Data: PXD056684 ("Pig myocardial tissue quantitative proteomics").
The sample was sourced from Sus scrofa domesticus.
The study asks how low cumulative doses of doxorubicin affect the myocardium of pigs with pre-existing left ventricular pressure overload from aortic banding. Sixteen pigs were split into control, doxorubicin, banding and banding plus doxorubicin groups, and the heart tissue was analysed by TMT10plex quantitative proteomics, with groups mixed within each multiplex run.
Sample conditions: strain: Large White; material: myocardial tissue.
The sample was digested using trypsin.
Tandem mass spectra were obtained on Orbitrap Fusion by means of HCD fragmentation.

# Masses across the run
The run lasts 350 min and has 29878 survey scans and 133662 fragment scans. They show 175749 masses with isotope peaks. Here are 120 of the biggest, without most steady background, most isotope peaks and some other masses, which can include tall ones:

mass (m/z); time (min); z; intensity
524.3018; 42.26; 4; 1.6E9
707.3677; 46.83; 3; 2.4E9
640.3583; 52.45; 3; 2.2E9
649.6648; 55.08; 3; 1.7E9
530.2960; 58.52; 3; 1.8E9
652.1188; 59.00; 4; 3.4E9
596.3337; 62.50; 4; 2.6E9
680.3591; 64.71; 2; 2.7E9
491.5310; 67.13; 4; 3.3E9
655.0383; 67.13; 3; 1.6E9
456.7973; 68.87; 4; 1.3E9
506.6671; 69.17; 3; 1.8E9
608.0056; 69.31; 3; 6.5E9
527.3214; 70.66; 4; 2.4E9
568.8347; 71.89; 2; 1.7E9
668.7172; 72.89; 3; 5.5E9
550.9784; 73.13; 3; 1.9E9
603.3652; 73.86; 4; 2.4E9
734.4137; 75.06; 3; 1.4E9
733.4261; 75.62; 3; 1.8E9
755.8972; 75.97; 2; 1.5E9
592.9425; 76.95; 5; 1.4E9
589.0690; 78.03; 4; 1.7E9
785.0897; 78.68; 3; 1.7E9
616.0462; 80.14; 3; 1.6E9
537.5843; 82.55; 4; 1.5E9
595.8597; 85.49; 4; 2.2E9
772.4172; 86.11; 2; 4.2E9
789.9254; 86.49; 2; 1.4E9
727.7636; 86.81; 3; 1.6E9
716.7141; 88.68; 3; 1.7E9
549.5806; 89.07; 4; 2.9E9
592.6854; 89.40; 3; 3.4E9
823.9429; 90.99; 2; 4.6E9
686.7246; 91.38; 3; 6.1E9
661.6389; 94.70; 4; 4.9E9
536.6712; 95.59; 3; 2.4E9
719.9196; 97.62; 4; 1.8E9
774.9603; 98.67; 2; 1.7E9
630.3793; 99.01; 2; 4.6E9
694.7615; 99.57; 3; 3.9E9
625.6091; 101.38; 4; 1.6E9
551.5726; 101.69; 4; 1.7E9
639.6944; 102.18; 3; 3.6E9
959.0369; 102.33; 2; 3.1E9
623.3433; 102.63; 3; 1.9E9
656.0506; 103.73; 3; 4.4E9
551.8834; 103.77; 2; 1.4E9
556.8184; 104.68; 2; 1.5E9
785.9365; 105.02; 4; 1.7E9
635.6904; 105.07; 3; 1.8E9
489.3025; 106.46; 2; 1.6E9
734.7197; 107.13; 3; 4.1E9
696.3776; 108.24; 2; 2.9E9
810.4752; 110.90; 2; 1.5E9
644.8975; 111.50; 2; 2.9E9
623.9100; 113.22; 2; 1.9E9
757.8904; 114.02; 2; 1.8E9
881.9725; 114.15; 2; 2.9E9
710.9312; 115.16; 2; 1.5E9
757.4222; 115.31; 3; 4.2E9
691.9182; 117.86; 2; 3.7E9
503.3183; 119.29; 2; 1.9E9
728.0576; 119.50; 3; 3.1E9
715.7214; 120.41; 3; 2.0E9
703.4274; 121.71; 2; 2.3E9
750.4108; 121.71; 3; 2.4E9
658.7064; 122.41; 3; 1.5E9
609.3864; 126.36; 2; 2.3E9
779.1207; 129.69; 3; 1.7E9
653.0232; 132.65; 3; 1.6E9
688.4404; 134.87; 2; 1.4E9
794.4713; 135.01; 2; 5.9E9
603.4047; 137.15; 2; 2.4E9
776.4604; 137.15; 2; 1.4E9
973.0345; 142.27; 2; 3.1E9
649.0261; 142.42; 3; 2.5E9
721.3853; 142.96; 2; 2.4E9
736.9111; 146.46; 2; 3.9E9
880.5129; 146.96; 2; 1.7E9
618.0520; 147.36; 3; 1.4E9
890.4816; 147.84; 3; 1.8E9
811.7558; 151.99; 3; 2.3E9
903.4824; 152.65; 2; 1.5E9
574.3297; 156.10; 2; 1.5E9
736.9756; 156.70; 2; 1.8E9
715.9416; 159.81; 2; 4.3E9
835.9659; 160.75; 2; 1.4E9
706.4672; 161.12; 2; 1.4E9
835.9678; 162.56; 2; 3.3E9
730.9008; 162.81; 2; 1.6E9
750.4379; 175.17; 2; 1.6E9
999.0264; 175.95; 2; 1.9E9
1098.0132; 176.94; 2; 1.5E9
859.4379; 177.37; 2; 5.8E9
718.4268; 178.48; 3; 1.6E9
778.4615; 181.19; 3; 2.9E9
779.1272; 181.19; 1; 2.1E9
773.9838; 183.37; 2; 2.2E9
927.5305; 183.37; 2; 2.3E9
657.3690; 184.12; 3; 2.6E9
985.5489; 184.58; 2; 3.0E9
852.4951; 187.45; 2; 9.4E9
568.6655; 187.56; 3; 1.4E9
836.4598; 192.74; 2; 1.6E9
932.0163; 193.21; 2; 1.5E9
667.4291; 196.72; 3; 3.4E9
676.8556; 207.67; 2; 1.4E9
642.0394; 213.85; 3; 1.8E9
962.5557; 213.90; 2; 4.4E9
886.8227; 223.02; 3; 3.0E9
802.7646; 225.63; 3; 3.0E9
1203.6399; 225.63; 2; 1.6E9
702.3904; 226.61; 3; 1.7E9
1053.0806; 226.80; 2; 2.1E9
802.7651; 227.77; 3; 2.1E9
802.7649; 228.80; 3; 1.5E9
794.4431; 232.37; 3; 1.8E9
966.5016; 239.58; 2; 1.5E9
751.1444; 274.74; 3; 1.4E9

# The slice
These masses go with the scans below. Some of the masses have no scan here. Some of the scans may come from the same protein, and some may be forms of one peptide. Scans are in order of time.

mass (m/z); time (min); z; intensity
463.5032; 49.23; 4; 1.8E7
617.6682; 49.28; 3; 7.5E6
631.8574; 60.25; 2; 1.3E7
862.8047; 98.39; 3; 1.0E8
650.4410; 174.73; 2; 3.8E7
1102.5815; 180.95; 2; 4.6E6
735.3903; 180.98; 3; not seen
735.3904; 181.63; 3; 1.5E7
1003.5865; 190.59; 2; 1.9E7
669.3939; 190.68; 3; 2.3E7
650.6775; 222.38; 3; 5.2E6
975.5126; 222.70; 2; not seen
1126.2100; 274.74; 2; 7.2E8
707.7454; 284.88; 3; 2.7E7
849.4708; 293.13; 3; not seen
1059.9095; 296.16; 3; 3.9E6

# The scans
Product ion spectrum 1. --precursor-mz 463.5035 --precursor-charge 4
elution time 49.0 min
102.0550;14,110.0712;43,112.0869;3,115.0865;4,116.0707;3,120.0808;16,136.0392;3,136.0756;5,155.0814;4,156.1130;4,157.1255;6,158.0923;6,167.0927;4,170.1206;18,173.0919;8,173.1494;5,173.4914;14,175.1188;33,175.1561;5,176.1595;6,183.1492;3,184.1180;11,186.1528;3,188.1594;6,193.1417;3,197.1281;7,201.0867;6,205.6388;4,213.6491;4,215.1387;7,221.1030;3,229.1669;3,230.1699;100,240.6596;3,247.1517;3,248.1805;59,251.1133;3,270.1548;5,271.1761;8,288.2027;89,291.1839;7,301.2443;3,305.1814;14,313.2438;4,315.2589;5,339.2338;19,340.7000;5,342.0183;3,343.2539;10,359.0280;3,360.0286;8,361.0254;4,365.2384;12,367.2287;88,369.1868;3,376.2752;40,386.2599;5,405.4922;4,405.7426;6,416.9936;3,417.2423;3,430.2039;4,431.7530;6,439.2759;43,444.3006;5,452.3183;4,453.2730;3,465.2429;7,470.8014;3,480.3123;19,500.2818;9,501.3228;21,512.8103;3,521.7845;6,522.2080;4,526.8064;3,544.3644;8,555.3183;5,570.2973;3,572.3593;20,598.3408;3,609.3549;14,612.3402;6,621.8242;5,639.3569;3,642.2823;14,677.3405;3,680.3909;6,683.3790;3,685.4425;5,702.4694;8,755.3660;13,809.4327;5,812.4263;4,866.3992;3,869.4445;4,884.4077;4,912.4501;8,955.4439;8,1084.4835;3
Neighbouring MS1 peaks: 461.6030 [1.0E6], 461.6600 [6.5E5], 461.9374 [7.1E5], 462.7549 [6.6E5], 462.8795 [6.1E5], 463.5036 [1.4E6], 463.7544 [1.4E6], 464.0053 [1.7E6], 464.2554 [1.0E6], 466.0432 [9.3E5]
Candidates: {"[+229.1629]-HLEAELGSERPDLR": "high"}
Peak assignments: 175.1188 -> y1; 288.2027 -> y2; 500.2818 -> y4; 465.2429 -> y8 2+; 521.7845 -> y9 2+; 621.8242 -> y11 2+; 367.2287 -> b1; 184.1180 -> b1 2+; 480.3123 -> b2; 240.6596 -> b2 2+; 609.3549 -> b3; 305.1814 -> b3 2+; 680.3909 -> b4; 340.7000 -> b4 2+; 809.4327 -> b5; 158.0923 -> y1-NH3; 271.1761 -> y2-NH3; 639.3569 -> y5-NH3; 912.4501 -> y8-NH3; 677.3405 -> y12-H2O 2+; 339.2338 -> a1; 452.3183 -> a2; 369.1868 -> int(RPD); 430.2039 -> int(GSER); 102.0550 -> E immonium; 110.0712 -> H immonium; 112.0869 -> R-NH3 immonium; 230.1699 -> tag ion

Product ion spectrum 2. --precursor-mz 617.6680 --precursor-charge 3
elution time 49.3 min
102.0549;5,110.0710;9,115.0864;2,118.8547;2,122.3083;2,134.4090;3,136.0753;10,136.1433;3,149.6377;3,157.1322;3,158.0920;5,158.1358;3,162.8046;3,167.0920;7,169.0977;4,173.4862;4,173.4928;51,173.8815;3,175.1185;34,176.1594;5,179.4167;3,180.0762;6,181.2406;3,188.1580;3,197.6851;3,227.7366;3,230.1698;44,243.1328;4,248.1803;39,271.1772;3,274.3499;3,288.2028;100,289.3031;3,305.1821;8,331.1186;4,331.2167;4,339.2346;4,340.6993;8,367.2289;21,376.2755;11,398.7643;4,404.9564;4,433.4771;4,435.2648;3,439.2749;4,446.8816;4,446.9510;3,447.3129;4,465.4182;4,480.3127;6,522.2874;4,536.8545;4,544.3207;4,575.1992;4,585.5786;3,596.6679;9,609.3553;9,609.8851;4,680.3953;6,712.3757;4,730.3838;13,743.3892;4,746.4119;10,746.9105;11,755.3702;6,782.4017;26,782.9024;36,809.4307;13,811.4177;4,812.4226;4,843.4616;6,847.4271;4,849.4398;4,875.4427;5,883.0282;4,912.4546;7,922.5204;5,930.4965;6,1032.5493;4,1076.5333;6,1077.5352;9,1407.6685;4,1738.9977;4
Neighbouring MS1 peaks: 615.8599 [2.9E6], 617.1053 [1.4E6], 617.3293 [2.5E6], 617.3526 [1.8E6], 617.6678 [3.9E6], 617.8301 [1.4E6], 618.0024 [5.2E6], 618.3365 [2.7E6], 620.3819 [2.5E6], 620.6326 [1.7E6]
Same neutral mass as scan 1, at another charge and at about the same time. The peaks in common include scan 1's b2, b3, b3 2+, b4, b4 2+, b5, y1 and y2.
Candidates: {"[+229.1629]-HLEAELGSERPDLR": "high"}
Peak assignments: 175.1185 -> y1; 288.2028 -> y2; 367.2289 -> b1; 480.3127 -> b2; 609.3553 -> b3; 305.1821 -> b3 2+; 680.3953 -> b4; 340.6993 -> b4 2+; 809.4307 -> b5; 922.5204 -> b6; 782.4017 -> b12 2+; 158.0920 -> y1-NH3; 271.1772 -> y2-NH3; 912.4546 -> y8-NH3; 339.2346 -> a1; 102.0549 -> E immonium; 110.0710 -> H immonium; 230.1698 -> tag ion; 782.9024 -> b12 2+ M+1

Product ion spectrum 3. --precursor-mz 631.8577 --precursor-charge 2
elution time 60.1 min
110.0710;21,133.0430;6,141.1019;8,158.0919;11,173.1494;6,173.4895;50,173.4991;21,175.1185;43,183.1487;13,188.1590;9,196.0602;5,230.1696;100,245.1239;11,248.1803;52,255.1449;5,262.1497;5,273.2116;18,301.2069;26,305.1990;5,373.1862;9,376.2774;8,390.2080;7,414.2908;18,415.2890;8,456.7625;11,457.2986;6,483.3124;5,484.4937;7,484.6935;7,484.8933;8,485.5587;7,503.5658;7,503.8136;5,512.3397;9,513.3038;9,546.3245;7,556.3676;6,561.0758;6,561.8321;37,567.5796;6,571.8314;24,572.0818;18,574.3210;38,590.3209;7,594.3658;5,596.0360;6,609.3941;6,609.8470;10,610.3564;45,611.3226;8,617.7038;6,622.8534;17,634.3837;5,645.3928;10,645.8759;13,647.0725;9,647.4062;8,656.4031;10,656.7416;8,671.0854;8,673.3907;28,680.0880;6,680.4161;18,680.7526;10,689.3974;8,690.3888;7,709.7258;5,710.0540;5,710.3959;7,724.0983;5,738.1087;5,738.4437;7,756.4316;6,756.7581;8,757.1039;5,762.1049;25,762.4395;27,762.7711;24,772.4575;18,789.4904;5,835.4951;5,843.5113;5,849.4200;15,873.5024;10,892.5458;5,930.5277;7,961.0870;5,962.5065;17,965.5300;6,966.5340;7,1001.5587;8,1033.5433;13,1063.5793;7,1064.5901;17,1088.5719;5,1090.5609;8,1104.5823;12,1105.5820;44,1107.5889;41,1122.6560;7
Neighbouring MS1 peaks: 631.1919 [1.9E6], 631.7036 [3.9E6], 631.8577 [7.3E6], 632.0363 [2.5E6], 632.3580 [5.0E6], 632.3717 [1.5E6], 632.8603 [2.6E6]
Candidates: {"[+229.1629]-ALC[+57.0215]VVTGASR": "high"}
Peak assignments: 175.1185 -> y1; 262.1497 -> y2; 390.2080 -> y4; 590.3209 -> y6; 689.3974 -> y7; 849.4200 -> y8; 962.5065 -> y9; 301.2069 -> b1; 414.2908 -> b2; 574.3210 -> b3; 673.3907 -> b4; 772.4575 -> b5; 873.5024 -> b6; 930.5277 -> b7; 1001.5587 -> b8; 158.0919 -> y1-NH3; 245.1239 -> y2-NH3; 373.1862 -> y4-NH3; 273.2116 -> a1; 546.3245 -> a3; 645.3928 -> a4; 622.8534 -> precursor-H2O 2+; 133.0430 -> C(cam) immonium; 230.1696 -> tag ion

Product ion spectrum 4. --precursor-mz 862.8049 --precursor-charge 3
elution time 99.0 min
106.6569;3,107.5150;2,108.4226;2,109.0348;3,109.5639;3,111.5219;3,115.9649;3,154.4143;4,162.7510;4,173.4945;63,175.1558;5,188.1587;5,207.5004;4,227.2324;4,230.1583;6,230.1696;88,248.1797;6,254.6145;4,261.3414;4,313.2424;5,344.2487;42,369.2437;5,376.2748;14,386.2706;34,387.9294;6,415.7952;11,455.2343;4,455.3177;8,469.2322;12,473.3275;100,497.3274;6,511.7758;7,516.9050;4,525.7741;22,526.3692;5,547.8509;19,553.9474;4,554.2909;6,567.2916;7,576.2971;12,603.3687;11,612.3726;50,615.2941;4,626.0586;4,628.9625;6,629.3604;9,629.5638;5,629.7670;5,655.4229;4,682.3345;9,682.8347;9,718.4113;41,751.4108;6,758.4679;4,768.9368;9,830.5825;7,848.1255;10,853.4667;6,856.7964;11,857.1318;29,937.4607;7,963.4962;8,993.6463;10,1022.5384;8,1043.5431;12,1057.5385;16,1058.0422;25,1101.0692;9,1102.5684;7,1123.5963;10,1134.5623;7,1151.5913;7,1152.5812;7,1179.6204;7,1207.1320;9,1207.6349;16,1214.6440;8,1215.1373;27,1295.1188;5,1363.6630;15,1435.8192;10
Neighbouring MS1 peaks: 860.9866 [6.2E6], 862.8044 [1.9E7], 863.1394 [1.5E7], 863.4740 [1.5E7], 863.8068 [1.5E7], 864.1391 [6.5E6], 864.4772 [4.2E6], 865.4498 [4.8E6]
Candidates: no confident match

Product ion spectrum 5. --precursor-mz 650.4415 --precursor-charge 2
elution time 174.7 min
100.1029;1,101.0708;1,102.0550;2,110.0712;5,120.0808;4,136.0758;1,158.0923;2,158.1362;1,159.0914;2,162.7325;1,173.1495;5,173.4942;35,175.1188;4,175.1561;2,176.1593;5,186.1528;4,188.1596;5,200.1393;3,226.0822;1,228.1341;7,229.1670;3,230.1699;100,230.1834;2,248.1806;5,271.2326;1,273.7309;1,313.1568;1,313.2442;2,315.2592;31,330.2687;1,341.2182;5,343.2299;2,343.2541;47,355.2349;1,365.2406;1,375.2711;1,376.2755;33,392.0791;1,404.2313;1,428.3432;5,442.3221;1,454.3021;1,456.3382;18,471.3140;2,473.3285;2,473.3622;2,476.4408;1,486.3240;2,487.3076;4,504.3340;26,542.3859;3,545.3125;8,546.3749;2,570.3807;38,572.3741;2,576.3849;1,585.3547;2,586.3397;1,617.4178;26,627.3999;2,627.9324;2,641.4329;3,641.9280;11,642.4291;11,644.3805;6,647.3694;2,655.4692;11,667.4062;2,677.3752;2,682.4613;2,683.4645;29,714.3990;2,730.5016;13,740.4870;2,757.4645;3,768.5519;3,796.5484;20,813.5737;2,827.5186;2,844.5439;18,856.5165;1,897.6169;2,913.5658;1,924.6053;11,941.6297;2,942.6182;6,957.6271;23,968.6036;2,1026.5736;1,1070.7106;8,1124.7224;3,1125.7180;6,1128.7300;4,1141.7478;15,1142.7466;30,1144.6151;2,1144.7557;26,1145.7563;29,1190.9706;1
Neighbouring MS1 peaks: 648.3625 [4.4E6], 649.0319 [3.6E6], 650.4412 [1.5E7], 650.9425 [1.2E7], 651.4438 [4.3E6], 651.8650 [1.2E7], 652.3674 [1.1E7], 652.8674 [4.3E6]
Candidates: {"[+229.1629]-LLNLLQK[+229.1629]": "high"}
Peak assignments: 376.2755 -> y1; 504.3340 -> y2; 617.4178 -> y3; 730.5016 -> y4; 844.5439 -> y5; 957.6271 -> y6; 343.2541 -> b1; 456.3382 -> b2; 570.3807 -> b3; 683.4645 -> b4; 796.5484 -> b5; 924.6053 -> b6; 486.3240 -> y2-H2O; 487.3076 -> y2-NH3; 827.5186 -> y5-NH3; 315.2592 -> a1; 428.3432 -> a2; 542.3859 -> a3; 655.4692 -> a4; 768.5519 -> a5; 641.4329 -> precursor-H2O 2+; 641.9280 -> precursor-NH3 2+; 200.1393 -> int(LN-CO); 228.1341 -> int(LN); 341.2182 -> int(LNL); 355.2349 -> int(LLQ); 454.3021 -> int(LNLL); 101.0708 -> Q immonium; 230.1699 -> tag ion; 642.4291 -> precursor-NH3 2+ M+1

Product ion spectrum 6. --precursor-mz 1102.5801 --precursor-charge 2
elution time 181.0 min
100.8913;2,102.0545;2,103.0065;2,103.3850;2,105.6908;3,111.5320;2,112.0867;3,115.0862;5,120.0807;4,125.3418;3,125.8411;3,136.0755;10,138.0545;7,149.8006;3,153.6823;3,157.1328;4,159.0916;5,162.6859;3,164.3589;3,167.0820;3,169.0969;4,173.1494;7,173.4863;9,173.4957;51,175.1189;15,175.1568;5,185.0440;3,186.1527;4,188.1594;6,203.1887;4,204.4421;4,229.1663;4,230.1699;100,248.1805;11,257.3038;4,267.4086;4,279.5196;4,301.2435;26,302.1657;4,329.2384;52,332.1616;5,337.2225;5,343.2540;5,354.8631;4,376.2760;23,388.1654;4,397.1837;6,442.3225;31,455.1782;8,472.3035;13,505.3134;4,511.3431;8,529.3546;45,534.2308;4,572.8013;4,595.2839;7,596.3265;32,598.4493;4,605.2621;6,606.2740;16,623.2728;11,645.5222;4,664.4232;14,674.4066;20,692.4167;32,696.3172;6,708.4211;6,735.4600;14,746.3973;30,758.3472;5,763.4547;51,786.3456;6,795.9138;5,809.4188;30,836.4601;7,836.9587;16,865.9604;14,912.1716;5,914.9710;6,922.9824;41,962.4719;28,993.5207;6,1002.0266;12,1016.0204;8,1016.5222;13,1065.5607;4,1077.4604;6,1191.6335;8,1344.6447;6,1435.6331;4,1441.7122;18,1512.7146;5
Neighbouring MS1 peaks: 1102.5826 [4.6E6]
Candidates: {"[+229.1629]-VLSYAPGPLDTDMQQIAR": "high"}
Peak assignments: 175.1189 -> y1; 746.3973 -> y6; 962.4719 -> y8; 1344.6447 -> y12; 1441.7122 -> y13; 329.2384 -> b1; 442.3225 -> b2; 529.3546 -> b3; 692.4167 -> b4; 763.4547 -> b5; 511.3431 -> b3-H2O; 674.4066 -> b4-H2O; 301.2435 -> a1; 664.4232 -> a4; 735.4600 -> a5; 332.1616 -> int(YAP); 388.1654 -> int(MQQ); 112.0867 -> R-NH3 immonium; 136.0755 -> Y immonium; 230.1699 -> tag ion

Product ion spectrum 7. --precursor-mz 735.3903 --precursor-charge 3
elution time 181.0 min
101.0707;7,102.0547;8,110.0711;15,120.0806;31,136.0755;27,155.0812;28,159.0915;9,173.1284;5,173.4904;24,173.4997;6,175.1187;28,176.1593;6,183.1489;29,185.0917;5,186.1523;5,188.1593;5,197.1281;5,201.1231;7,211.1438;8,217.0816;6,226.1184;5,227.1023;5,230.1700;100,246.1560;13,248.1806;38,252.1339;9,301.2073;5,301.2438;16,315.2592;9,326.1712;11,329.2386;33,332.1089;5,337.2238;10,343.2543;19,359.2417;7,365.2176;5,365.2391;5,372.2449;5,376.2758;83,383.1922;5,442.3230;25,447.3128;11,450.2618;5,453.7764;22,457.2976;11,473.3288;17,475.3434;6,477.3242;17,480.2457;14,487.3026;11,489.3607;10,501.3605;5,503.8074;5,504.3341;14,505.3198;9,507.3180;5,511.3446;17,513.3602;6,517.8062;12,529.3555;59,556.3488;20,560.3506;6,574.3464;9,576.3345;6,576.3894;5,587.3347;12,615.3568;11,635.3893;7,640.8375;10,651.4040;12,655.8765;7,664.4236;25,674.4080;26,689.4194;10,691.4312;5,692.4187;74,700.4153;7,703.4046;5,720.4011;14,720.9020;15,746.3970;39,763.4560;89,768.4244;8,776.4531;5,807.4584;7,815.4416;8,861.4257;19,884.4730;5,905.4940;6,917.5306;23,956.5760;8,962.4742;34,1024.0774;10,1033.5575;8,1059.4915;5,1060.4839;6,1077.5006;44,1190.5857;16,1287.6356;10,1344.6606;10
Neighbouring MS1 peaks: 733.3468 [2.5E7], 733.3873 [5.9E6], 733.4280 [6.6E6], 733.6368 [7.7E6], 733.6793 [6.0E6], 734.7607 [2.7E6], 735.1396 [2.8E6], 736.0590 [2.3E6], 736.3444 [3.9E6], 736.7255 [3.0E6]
The same neutral mass as scan 6, at another charge and at about the same time. Shared peaks include scan 6's b2, b3, b4, b5, y1, y6, y8 and y12.
Candidates: {"[+229.1629]-VLSYAPGPLDTDMQQIAR": "high"}
Peak assignments: 175.1187 -> y1; 246.1560 -> y2; 359.2417 -> y3; 487.3026 -> y4; 615.3568 -> y5; 746.3970 -> y6; 861.4257 -> y7; 962.4742 -> y8; 1077.5006 -> y9; 1190.5857 -> y10; 1287.6356 -> y11; 1344.6606 -> y12; 329.2386 -> b1; 442.3230 -> b2; 529.3555 -> b3; 692.4187 -> b4; 763.4560 -> b5; 917.5306 -> b7; 1059.4915 -> y9-H2O; 1060.4839 -> y9-NH3; 511.3446 -> b3-H2O; 674.4080 -> b4-H2O; 301.2438 -> a1; 501.3605 -> a3; 664.4236 -> a4; 155.0812 -> int(PG); 173.1284 -> int(LS-CO); 183.1489 -> int(PL-CO); 201.1231 -> int(LS); 211.1438 -> int(PL); 217.0816 -> int(DT); 226.1184 -> int(APG); 252.1339 -> int(PGP); 326.1712 -> int(PLD); 332.1089 -> int(DTD); 365.2176 -> int(PGPL); 383.1922 -> int(GPLD); 480.2457 -> int(PGPLD); 101.0707 -> Q immonium; 136.0755 -> Y immonium; 230.1700 -> tag ion

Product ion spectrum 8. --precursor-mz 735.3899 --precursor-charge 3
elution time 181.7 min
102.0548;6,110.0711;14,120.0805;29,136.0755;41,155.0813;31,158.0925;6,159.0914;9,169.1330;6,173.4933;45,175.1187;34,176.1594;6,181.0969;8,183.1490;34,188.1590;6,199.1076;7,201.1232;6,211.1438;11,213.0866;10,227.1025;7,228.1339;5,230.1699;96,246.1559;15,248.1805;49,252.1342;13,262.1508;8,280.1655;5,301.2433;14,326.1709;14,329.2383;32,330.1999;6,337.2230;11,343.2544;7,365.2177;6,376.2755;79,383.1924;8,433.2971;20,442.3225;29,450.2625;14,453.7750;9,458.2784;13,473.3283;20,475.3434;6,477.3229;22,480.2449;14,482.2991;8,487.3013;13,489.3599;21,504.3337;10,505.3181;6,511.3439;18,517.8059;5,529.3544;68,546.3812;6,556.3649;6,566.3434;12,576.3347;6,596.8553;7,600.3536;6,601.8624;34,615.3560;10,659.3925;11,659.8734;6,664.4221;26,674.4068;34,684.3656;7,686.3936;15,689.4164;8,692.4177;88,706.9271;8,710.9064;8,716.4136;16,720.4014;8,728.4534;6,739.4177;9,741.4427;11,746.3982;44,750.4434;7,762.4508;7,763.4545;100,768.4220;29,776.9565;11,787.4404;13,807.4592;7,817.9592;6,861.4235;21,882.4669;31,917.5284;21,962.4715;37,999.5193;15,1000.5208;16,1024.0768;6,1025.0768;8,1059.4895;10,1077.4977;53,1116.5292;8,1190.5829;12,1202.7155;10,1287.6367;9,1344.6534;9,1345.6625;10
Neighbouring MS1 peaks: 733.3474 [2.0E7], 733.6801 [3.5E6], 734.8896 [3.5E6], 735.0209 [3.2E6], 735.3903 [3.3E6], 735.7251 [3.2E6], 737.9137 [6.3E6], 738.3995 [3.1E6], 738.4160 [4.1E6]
Same precursor as scan 7. The peaks in common include that scan's y5, y6, y7, y8, y9, y10, y11 and y12.
Candidates: {"[+229.1629]-VLSYAPGPLDTDMQQIAR": "high"}
Peak assignments: 175.1187 -> y1; 246.1559 -> y2; 487.3013 -> y4; 615.3560 -> y5; 746.3982 -> y6; 861.4235 -> y7; 962.4715 -> y8; 1077.4977 -> y9; 1190.5829 -> y10; 1287.6367 -> y11; 1344.6534 -> y12; 329.2383 -> b1; 442.3225 -> b2; 529.3544 -> b3; 692.4177 -> b4; 763.4545 -> b5; 917.5284 -> b7; 158.0925 -> y1-NH3; 1059.4895 -> y9-H2O; 511.3439 -> b3-H2O; 674.4068 -> b4-H2O; 301.2433 -> a1; 664.4221 -> a4; 252.1342 -> int(PGP); 326.1709 -> int(PLD); 365.2177 -> int(PGPL); 383.1924 -> int(GPLD); 480.2449 -> int(PGPLD); 136.0755 -> Y immonium; 230.1699 -> tag ion; 1345.6625 -> y12 M+1

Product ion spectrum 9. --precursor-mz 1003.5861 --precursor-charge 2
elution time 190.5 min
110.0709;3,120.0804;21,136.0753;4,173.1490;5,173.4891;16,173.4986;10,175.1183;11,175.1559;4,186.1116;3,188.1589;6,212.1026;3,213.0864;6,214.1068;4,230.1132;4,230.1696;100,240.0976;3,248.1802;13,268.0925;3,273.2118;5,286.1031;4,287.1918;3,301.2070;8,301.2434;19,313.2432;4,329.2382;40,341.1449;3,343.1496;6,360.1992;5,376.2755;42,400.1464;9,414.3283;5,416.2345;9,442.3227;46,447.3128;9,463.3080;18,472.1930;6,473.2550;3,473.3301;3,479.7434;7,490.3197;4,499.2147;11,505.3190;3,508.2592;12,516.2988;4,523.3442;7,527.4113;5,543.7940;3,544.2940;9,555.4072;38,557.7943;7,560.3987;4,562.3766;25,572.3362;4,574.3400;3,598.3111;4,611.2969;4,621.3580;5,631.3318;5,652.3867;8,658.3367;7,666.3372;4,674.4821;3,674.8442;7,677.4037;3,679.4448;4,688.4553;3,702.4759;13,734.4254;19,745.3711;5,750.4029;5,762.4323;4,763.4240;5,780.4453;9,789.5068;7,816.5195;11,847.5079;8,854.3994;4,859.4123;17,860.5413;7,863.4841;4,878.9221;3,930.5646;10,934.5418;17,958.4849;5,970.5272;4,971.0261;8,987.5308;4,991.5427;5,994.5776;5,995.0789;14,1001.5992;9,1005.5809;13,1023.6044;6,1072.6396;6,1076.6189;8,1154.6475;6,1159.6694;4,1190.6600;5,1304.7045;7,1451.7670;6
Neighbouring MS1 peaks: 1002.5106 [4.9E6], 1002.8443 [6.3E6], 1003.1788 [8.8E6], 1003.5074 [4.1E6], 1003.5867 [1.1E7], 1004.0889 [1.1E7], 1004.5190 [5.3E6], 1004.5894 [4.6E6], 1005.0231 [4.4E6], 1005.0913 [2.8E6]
Candidates: {"[+229.1629]-VLLFNNAASLGDVSK[+229.1629]": "high"}
Peak assignments: 376.2755 -> y1; 463.3080 -> y2; 562.3766 -> y3; 677.4037 -> y4; 734.4254 -> y5; 847.5079 -> y6; 934.5418 -> y7; 1005.5809 -> y8; 1076.6189 -> y9; 1190.6600 -> y10; 1304.7045 -> y11; 1451.7670 -> y12; 329.2382 -> b1; 442.3227 -> b2; 555.4072 -> b3; 702.4759 -> b4; 816.5195 -> b5; 930.5646 -> b6; 1001.5992 -> b7; 1072.6396 -> b8; 1159.6694 -> b9; 301.2434 -> a1; 414.3283 -> a2; 527.4113 -> a3; 674.4821 -> a4; 994.5776 -> precursor-H2O 2+; 995.0789 -> precursor-NH3 2+; 212.1026 -> int(AAS-H2O); 230.1132 -> int(AAS); 120.0804 -> F immonium; 230.1696 -> tag ion

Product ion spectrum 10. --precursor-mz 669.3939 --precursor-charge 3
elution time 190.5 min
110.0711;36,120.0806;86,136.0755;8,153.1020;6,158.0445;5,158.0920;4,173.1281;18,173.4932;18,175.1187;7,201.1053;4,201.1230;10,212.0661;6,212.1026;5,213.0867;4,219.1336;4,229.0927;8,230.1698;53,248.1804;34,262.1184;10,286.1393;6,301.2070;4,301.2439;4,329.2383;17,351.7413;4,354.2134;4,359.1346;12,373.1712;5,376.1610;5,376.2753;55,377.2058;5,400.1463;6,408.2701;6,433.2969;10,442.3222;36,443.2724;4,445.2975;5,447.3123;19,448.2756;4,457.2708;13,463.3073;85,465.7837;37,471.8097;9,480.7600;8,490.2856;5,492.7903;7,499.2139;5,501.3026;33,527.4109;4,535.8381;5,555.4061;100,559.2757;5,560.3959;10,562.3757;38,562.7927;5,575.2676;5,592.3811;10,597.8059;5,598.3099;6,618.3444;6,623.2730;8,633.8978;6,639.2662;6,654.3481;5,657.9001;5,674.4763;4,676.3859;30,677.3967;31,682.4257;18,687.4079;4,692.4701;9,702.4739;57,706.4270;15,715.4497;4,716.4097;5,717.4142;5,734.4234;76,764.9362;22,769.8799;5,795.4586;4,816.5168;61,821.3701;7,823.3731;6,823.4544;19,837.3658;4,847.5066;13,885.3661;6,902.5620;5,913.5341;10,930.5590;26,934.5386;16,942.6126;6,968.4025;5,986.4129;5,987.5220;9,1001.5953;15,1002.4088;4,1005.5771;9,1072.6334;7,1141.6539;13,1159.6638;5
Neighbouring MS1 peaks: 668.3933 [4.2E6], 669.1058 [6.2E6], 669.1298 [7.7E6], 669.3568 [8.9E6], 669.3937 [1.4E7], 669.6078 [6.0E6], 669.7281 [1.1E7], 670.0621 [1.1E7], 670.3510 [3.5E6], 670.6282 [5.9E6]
Same neutral mass as scan 9, in a different charge state and at about the same time. The peaks in common include scan 9's y1, y2, y3, y4, y5, y6, y7 and y8.
Candidates: {"[+229.1629]-VLLFNNAASLGDVSK[+229.1629]": "high"}
Peak assignments: 376.2753 -> y1; 463.3073 -> y2; 562.3757 -> y3; 677.3967 -> y4; 734.4234 -> y5; 847.5066 -> y6; 934.5386 -> y7; 1005.5771 -> y8; 329.2383 -> b1; 442.3222 -> b2; 555.4061 -> b3; 702.4739 -> b4; 816.5168 -> b5; 930.5590 -> b6; 1001.5953 -> b7; 1072.6334 -> b8; 1159.6638 -> b9; 445.2975 -> y2-H2O; 716.4097 -> y5-H2O; 913.5341 -> b6-NH3; 1141.6539 -> b9-H2O; 301.2439 -> a1; 527.4109 -> a3; 674.4763 -> a4; 902.5620 -> a6; 173.1281 -> int(SL-CO); 201.1230 -> int(SL); 229.0927 -> int(NN); 262.1184 -> int(FN); 286.1393 -> int(LGD); 373.1712 -> int(SLGD); 376.1610 -> int(FNN); 120.0806 -> F immonium; 230.1698 -> tag ion

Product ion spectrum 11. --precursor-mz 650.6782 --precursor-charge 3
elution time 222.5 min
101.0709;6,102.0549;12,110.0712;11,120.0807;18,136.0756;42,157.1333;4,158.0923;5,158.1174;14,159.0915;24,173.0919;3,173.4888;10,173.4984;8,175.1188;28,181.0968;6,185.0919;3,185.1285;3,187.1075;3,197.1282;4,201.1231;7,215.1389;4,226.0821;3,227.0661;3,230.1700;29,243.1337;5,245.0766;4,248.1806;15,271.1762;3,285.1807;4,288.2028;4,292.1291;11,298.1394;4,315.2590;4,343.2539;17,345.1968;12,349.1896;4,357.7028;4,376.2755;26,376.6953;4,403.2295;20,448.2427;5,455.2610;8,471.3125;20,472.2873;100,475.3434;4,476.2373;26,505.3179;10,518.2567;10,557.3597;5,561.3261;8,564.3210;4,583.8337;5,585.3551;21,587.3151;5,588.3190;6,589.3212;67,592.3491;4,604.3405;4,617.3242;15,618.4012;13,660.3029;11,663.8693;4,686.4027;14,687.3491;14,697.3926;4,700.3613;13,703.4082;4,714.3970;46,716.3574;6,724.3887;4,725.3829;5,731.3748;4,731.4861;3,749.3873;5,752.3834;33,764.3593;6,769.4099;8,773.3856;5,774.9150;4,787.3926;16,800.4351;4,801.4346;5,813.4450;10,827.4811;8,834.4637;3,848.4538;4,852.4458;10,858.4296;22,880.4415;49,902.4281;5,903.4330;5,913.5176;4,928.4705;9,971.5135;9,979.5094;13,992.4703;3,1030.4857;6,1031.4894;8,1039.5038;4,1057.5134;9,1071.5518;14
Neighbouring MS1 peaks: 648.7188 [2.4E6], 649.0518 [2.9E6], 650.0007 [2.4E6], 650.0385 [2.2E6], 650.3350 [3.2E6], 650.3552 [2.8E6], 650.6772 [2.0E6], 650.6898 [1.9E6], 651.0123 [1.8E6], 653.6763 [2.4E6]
Candidates: {"[+229.1629]-DMIYQVLAAEDPSLR": "high"}
Peak assignments: 175.1188 -> y1; 288.2028 -> y2; 472.2873 -> y4; 587.3151 -> y5; 716.3574 -> y6; 787.3926 -> y7; 858.4296 -> y8; 971.5135 -> y9; 345.1968 -> b1; 476.2373 -> b2; 589.3212 -> b3; 752.3834 -> b4; 880.4415 -> b5; 979.5094 -> b6; 158.0923 -> y1-NH3; 271.1762 -> y2-NH3; 455.2610 -> y4-NH3; 448.2427 -> a2; 561.3261 -> a3; 724.3887 -> a4; 852.4458 -> a5; 157.1333 -> int(LA-CO); 185.0919 -> int(PS); 185.1285 -> int(LA); 201.1231 -> int(SL); 227.0661 -> int(ED-H2O); 245.0766 -> int(ED); 292.1291 -> int(YQ); 101.0709 -> Q immonium; 102.0549 -> E immonium; 136.0756 -> Y immonium; 230.1700 -> tag ion
Probable co-eluting peptide: [+229.1629]-LQNEIEDLM[+15.9949]VDVER, charge 3, m/z 650.00; its peaks: 403.2295 -> y3; 471.3125 -> b2; 518.2567 -> y4; 585.3551 -> b3; 617.3242 -> y5; 714.3970 -> b4; 764.3593 -> y6; 827.4811 -> b5; 992.4703 -> y8; 1071.5518 -> b7

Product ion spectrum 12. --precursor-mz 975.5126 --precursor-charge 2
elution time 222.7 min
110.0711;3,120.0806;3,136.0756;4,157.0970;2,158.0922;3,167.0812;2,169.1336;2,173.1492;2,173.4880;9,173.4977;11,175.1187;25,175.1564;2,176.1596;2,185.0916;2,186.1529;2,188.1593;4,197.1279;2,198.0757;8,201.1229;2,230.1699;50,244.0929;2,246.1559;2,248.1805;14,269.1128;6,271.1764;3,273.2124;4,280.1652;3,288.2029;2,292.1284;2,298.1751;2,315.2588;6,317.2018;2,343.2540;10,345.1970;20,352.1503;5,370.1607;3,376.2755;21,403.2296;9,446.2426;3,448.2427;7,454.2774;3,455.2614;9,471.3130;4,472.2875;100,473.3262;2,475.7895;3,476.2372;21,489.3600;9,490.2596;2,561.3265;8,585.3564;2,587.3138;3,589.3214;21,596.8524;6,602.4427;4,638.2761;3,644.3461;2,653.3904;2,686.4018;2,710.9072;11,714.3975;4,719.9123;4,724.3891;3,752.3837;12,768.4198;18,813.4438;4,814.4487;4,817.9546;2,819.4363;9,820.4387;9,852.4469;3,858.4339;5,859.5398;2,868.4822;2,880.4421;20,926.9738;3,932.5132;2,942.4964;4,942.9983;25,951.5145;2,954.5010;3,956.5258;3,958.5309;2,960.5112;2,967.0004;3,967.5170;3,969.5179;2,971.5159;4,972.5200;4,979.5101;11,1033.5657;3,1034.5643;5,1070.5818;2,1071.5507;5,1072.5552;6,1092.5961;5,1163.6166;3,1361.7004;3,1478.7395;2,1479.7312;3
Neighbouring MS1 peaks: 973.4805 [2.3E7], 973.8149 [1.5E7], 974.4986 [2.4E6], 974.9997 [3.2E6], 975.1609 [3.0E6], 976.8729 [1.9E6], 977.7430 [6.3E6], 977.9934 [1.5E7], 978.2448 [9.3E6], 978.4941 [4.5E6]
The same neutral mass as scan 11, at another charge and at about the same time. The peaks in common include that scan's b5, b6, y1, y2, y4, y5, y8 and y9.
Candidates: {"[+229.1629]-DMIYQVLAAEDPSLR": "high"}
Peak assignments: 175.1187 -> y1; 288.2029 -> y2; 472.2875 -> y4; 587.3138 -> y5; 858.4339 -> y8; 971.5159 -> y9; 1070.5818 -> y10; 1361.7004 -> y12; 345.1970 -> b1; 476.2372 -> b2; 589.3214 -> b3; 752.3837 -> b4; 880.4421 -> b5; 979.5101 -> b6; 1092.5961 -> b7; 1478.7395 -> b11; 158.0922 -> y1-NH3; 271.1764 -> y2-NH3; 454.2774 -> y4-H2O; 455.2614 -> y4-NH3; 317.2018 -> a1; 448.2427 -> a2; 561.3265 -> a3; 724.3891 -> a4; 852.4469 -> a5; 951.5145 -> a6; 967.0004 -> precursor-NH3 2+; 157.0970 -> int(PS-CO); 167.0812 -> int(PS-H2O); 185.0916 -> int(PS); 201.1229 -> int(SL); 280.1652 -> int(PSL-H2O); 292.1284 -> int(YQ); 298.1751 -> int(PSL); 136.0756 -> Y immonium; 230.1699 -> tag ion; 972.5200 -> y9 M+1; 1479.7312 -> b11 M+1

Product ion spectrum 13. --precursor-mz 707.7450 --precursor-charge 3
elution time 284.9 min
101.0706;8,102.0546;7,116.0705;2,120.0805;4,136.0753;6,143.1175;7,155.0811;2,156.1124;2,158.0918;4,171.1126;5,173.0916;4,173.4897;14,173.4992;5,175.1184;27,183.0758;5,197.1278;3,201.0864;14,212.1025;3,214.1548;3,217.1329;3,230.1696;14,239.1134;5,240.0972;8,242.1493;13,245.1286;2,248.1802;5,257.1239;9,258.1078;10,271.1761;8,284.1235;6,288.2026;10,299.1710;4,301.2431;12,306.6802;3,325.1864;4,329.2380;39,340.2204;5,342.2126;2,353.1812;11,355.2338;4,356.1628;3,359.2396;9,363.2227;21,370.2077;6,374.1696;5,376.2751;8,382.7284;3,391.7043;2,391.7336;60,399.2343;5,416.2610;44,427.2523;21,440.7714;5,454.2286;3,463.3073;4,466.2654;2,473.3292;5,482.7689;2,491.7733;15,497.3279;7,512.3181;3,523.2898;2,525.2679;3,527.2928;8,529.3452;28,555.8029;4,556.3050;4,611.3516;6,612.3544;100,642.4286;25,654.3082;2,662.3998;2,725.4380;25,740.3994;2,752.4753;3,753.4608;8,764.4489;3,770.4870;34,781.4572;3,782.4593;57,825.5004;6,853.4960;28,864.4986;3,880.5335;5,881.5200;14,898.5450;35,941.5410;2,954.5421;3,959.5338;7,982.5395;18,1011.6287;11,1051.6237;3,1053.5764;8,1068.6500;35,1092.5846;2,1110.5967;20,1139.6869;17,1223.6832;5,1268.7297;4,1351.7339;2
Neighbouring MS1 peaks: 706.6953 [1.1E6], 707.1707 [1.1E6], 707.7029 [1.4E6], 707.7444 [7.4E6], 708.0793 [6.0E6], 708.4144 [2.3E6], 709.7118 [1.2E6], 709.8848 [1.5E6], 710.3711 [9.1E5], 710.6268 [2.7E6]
Candidates: {"[+229.1629]-VPADLGAEAGLQQLLGALR": "high"}
Peak assignments: 175.1184 -> y1; 288.2026 -> y2; 359.2396 -> y3; 416.2610 -> y4; 529.3452 -> y5; 642.4286 -> y6; 770.4870 -> y7; 898.5450 -> y8; 1011.6287 -> y9; 1068.6500 -> y10; 1139.6869 -> y11; 1268.7297 -> y12; 329.2380 -> b1; 497.3279 -> b3; 612.3544 -> b4; 725.4380 -> b5; 782.4593 -> b6; 853.4960 -> b7; 982.5395 -> b8; 1053.5764 -> b9; 1110.5967 -> b10; 1223.6832 -> b11; 1351.7339 -> b12; 158.0918 -> y1-NH3; 271.1761 -> y2-NH3; 342.2126 -> y3-NH3; 399.2343 -> y4-NH3; 512.3181 -> y5-NH3; 753.4608 -> y7-NH3; 881.5200 -> y8-NH3; 1051.6237 -> y10-NH3; 764.4489 -> b6-H2O; 1092.5846 -> b10-H2O; 301.2431 -> a1; 825.5004 -> a7; 954.5421 -> a8; 143.1175 -> int(LG-CO); 171.1126 -> int(LG); 173.0916 -> int(AE-CO); 183.0758 -> int(AE-H2O); 201.0864 -> int(AE); 214.1548 -> int(LQ-CO); 240.0972 -> int(GAE-H2O); 242.1493 -> int(LQ); 257.1239 -> int(QQ); 258.1078 -> int(GAE); 284.1235 -> int(PAD); 299.1710 -> int(GLQ); 355.2338 -> int(QLL); 370.2077 -> int(LQQ); 454.2286 -> int(PADLG); 525.2679 -> int(PADLGA); 101.0706 -> Q immonium; 102.0546 -> E immonium; 230.1696 -> tag ion

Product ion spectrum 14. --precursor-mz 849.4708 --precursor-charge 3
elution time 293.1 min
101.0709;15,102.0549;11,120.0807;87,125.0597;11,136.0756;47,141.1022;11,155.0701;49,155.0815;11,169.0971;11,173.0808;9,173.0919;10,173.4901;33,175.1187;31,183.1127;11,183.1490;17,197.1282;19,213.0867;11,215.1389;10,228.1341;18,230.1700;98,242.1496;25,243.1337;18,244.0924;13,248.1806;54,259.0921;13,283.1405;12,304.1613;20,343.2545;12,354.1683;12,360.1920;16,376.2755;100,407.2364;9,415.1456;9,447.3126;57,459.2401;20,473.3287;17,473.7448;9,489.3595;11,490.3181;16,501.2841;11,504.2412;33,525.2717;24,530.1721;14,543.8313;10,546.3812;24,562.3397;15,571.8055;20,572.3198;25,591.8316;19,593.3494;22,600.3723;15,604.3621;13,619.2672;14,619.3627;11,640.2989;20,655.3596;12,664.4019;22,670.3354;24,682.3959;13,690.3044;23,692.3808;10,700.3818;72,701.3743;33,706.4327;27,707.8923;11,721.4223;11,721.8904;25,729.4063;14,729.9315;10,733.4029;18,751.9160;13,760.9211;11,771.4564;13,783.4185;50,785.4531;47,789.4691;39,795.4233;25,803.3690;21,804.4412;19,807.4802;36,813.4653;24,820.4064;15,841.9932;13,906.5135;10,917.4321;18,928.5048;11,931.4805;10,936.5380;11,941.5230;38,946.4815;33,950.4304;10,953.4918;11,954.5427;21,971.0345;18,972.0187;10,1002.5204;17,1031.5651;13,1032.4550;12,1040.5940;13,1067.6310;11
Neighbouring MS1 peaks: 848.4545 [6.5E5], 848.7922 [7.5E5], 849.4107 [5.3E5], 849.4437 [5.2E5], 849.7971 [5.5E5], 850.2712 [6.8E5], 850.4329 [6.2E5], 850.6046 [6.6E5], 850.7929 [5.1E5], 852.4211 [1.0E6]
Candidates: {"[+229.1629]-NNPDLYLTELLNLAENNK[+229.1629]": "fairly high"}
Peak assignments: 376.2755 -> y1; 490.3181 -> y2; 604.3621 -> y3; 733.4029 -> y4; 804.4412 -> y5; 1031.5651 -> y7; 670.3354 -> b4; 783.4185 -> b5; 946.4815 -> b6; 102.0549 -> E immonium; 136.0756 -> Y immonium; 230.1700 -> tag ion

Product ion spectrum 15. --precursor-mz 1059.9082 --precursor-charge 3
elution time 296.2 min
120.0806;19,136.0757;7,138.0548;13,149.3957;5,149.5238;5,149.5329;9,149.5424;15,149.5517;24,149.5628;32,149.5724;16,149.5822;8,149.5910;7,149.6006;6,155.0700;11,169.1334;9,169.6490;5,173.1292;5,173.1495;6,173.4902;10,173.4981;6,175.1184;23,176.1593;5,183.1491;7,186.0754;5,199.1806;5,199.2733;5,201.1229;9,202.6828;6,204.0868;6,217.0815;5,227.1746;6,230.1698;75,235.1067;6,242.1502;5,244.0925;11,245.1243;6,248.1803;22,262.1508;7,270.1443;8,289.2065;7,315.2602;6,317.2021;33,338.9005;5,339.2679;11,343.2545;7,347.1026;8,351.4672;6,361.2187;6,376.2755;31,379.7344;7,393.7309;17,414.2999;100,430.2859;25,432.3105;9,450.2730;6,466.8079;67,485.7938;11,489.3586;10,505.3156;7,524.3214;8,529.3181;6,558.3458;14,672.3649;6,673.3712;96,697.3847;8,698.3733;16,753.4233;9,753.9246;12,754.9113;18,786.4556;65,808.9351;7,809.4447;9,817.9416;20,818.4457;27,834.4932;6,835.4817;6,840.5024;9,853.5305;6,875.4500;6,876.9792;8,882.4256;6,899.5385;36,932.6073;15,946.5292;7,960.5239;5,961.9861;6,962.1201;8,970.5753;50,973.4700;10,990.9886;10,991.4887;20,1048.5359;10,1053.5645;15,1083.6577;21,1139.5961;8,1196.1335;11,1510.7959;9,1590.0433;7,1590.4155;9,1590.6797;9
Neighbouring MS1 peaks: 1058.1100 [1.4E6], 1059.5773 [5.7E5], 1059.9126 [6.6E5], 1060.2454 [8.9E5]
Candidates: {"[+229.1629]-K[+229.1629]HSTSVSTTGSSNTLEMALSSPRLAR with an M+1 precursor": "low"}
Peak assignments: 175.1184 -> y1; 786.4556 -> y7; 393.7309 -> y7 2+; 899.5385 -> y8; 450.2730 -> y8 2+; 970.5753 -> y9; 485.7938 -> y9 2+; 1139.5961 -> b18 2+; 1196.1335 -> b19 2+; 1053.5645 -> precursor-H2O 3+; 230.1698 -> tag ion

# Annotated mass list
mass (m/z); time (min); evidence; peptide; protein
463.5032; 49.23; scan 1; [+229.1629]-HLEAELGSERPDLR; SPR
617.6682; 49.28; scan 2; [+229.1629]-HLEAELGSERPDLR; SPR
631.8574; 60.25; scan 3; [+229.1629]-ALC[+57.0215]VVTGASR; SPR
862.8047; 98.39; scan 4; no label; -
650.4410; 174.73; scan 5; [+229.1629]-LLNLLQK[+229.1629]; SPR
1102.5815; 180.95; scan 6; [+229.1629]-VLSYAPGPLDTDMQQIAR; SPR
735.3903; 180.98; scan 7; [+229.1629]-VLSYAPGPLDTDMQQIAR; SPR
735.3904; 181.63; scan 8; [+229.1629]-VLSYAPGPLDTDMQQIAR; SPR
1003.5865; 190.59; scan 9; [+229.1629]-VLLFNNAASLGDVSK[+229.1629]; SPR
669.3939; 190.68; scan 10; [+229.1629]-VLLFNNAASLGDVSK[+229.1629]; SPR
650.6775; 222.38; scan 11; [+229.1629]-DMIYQVLAAEDPSLR; SPR
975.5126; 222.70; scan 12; [+229.1629]-DMIYQVLAAEDPSLR; SPR
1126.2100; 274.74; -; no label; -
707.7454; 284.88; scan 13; [+229.1629]-VPADLGAEAGLQQLLGALR; SPR
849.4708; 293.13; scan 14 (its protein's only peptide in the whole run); [+229.1629]-NNPDLYLTELLNLAENNK[+229.1629]; Deoxyribonuclease TATDN1 (A0A8D1ERT6) (rests on one peptide)
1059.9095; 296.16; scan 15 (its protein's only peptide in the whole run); [+229.1629]-K[+229.1629]HSTSVSTTGSSNTLEMALSSPRLAR with an M+1 precursor (only a guess); Tripartite motif containing 66 (A0A8D1HX52), if the peptide is right (rests on one peptide)

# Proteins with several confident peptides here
- Scans 1, 2, 3, 5, 6, 7, 8, 9, 10, 11, 12 and 13: 7 peptides of Sepiapterin reductase (SPR, A0A480ZCU6). These scans cover residues 14-23, 55-68, 72-90, 101-115, 184-216 and 247-253 of its 266 residues.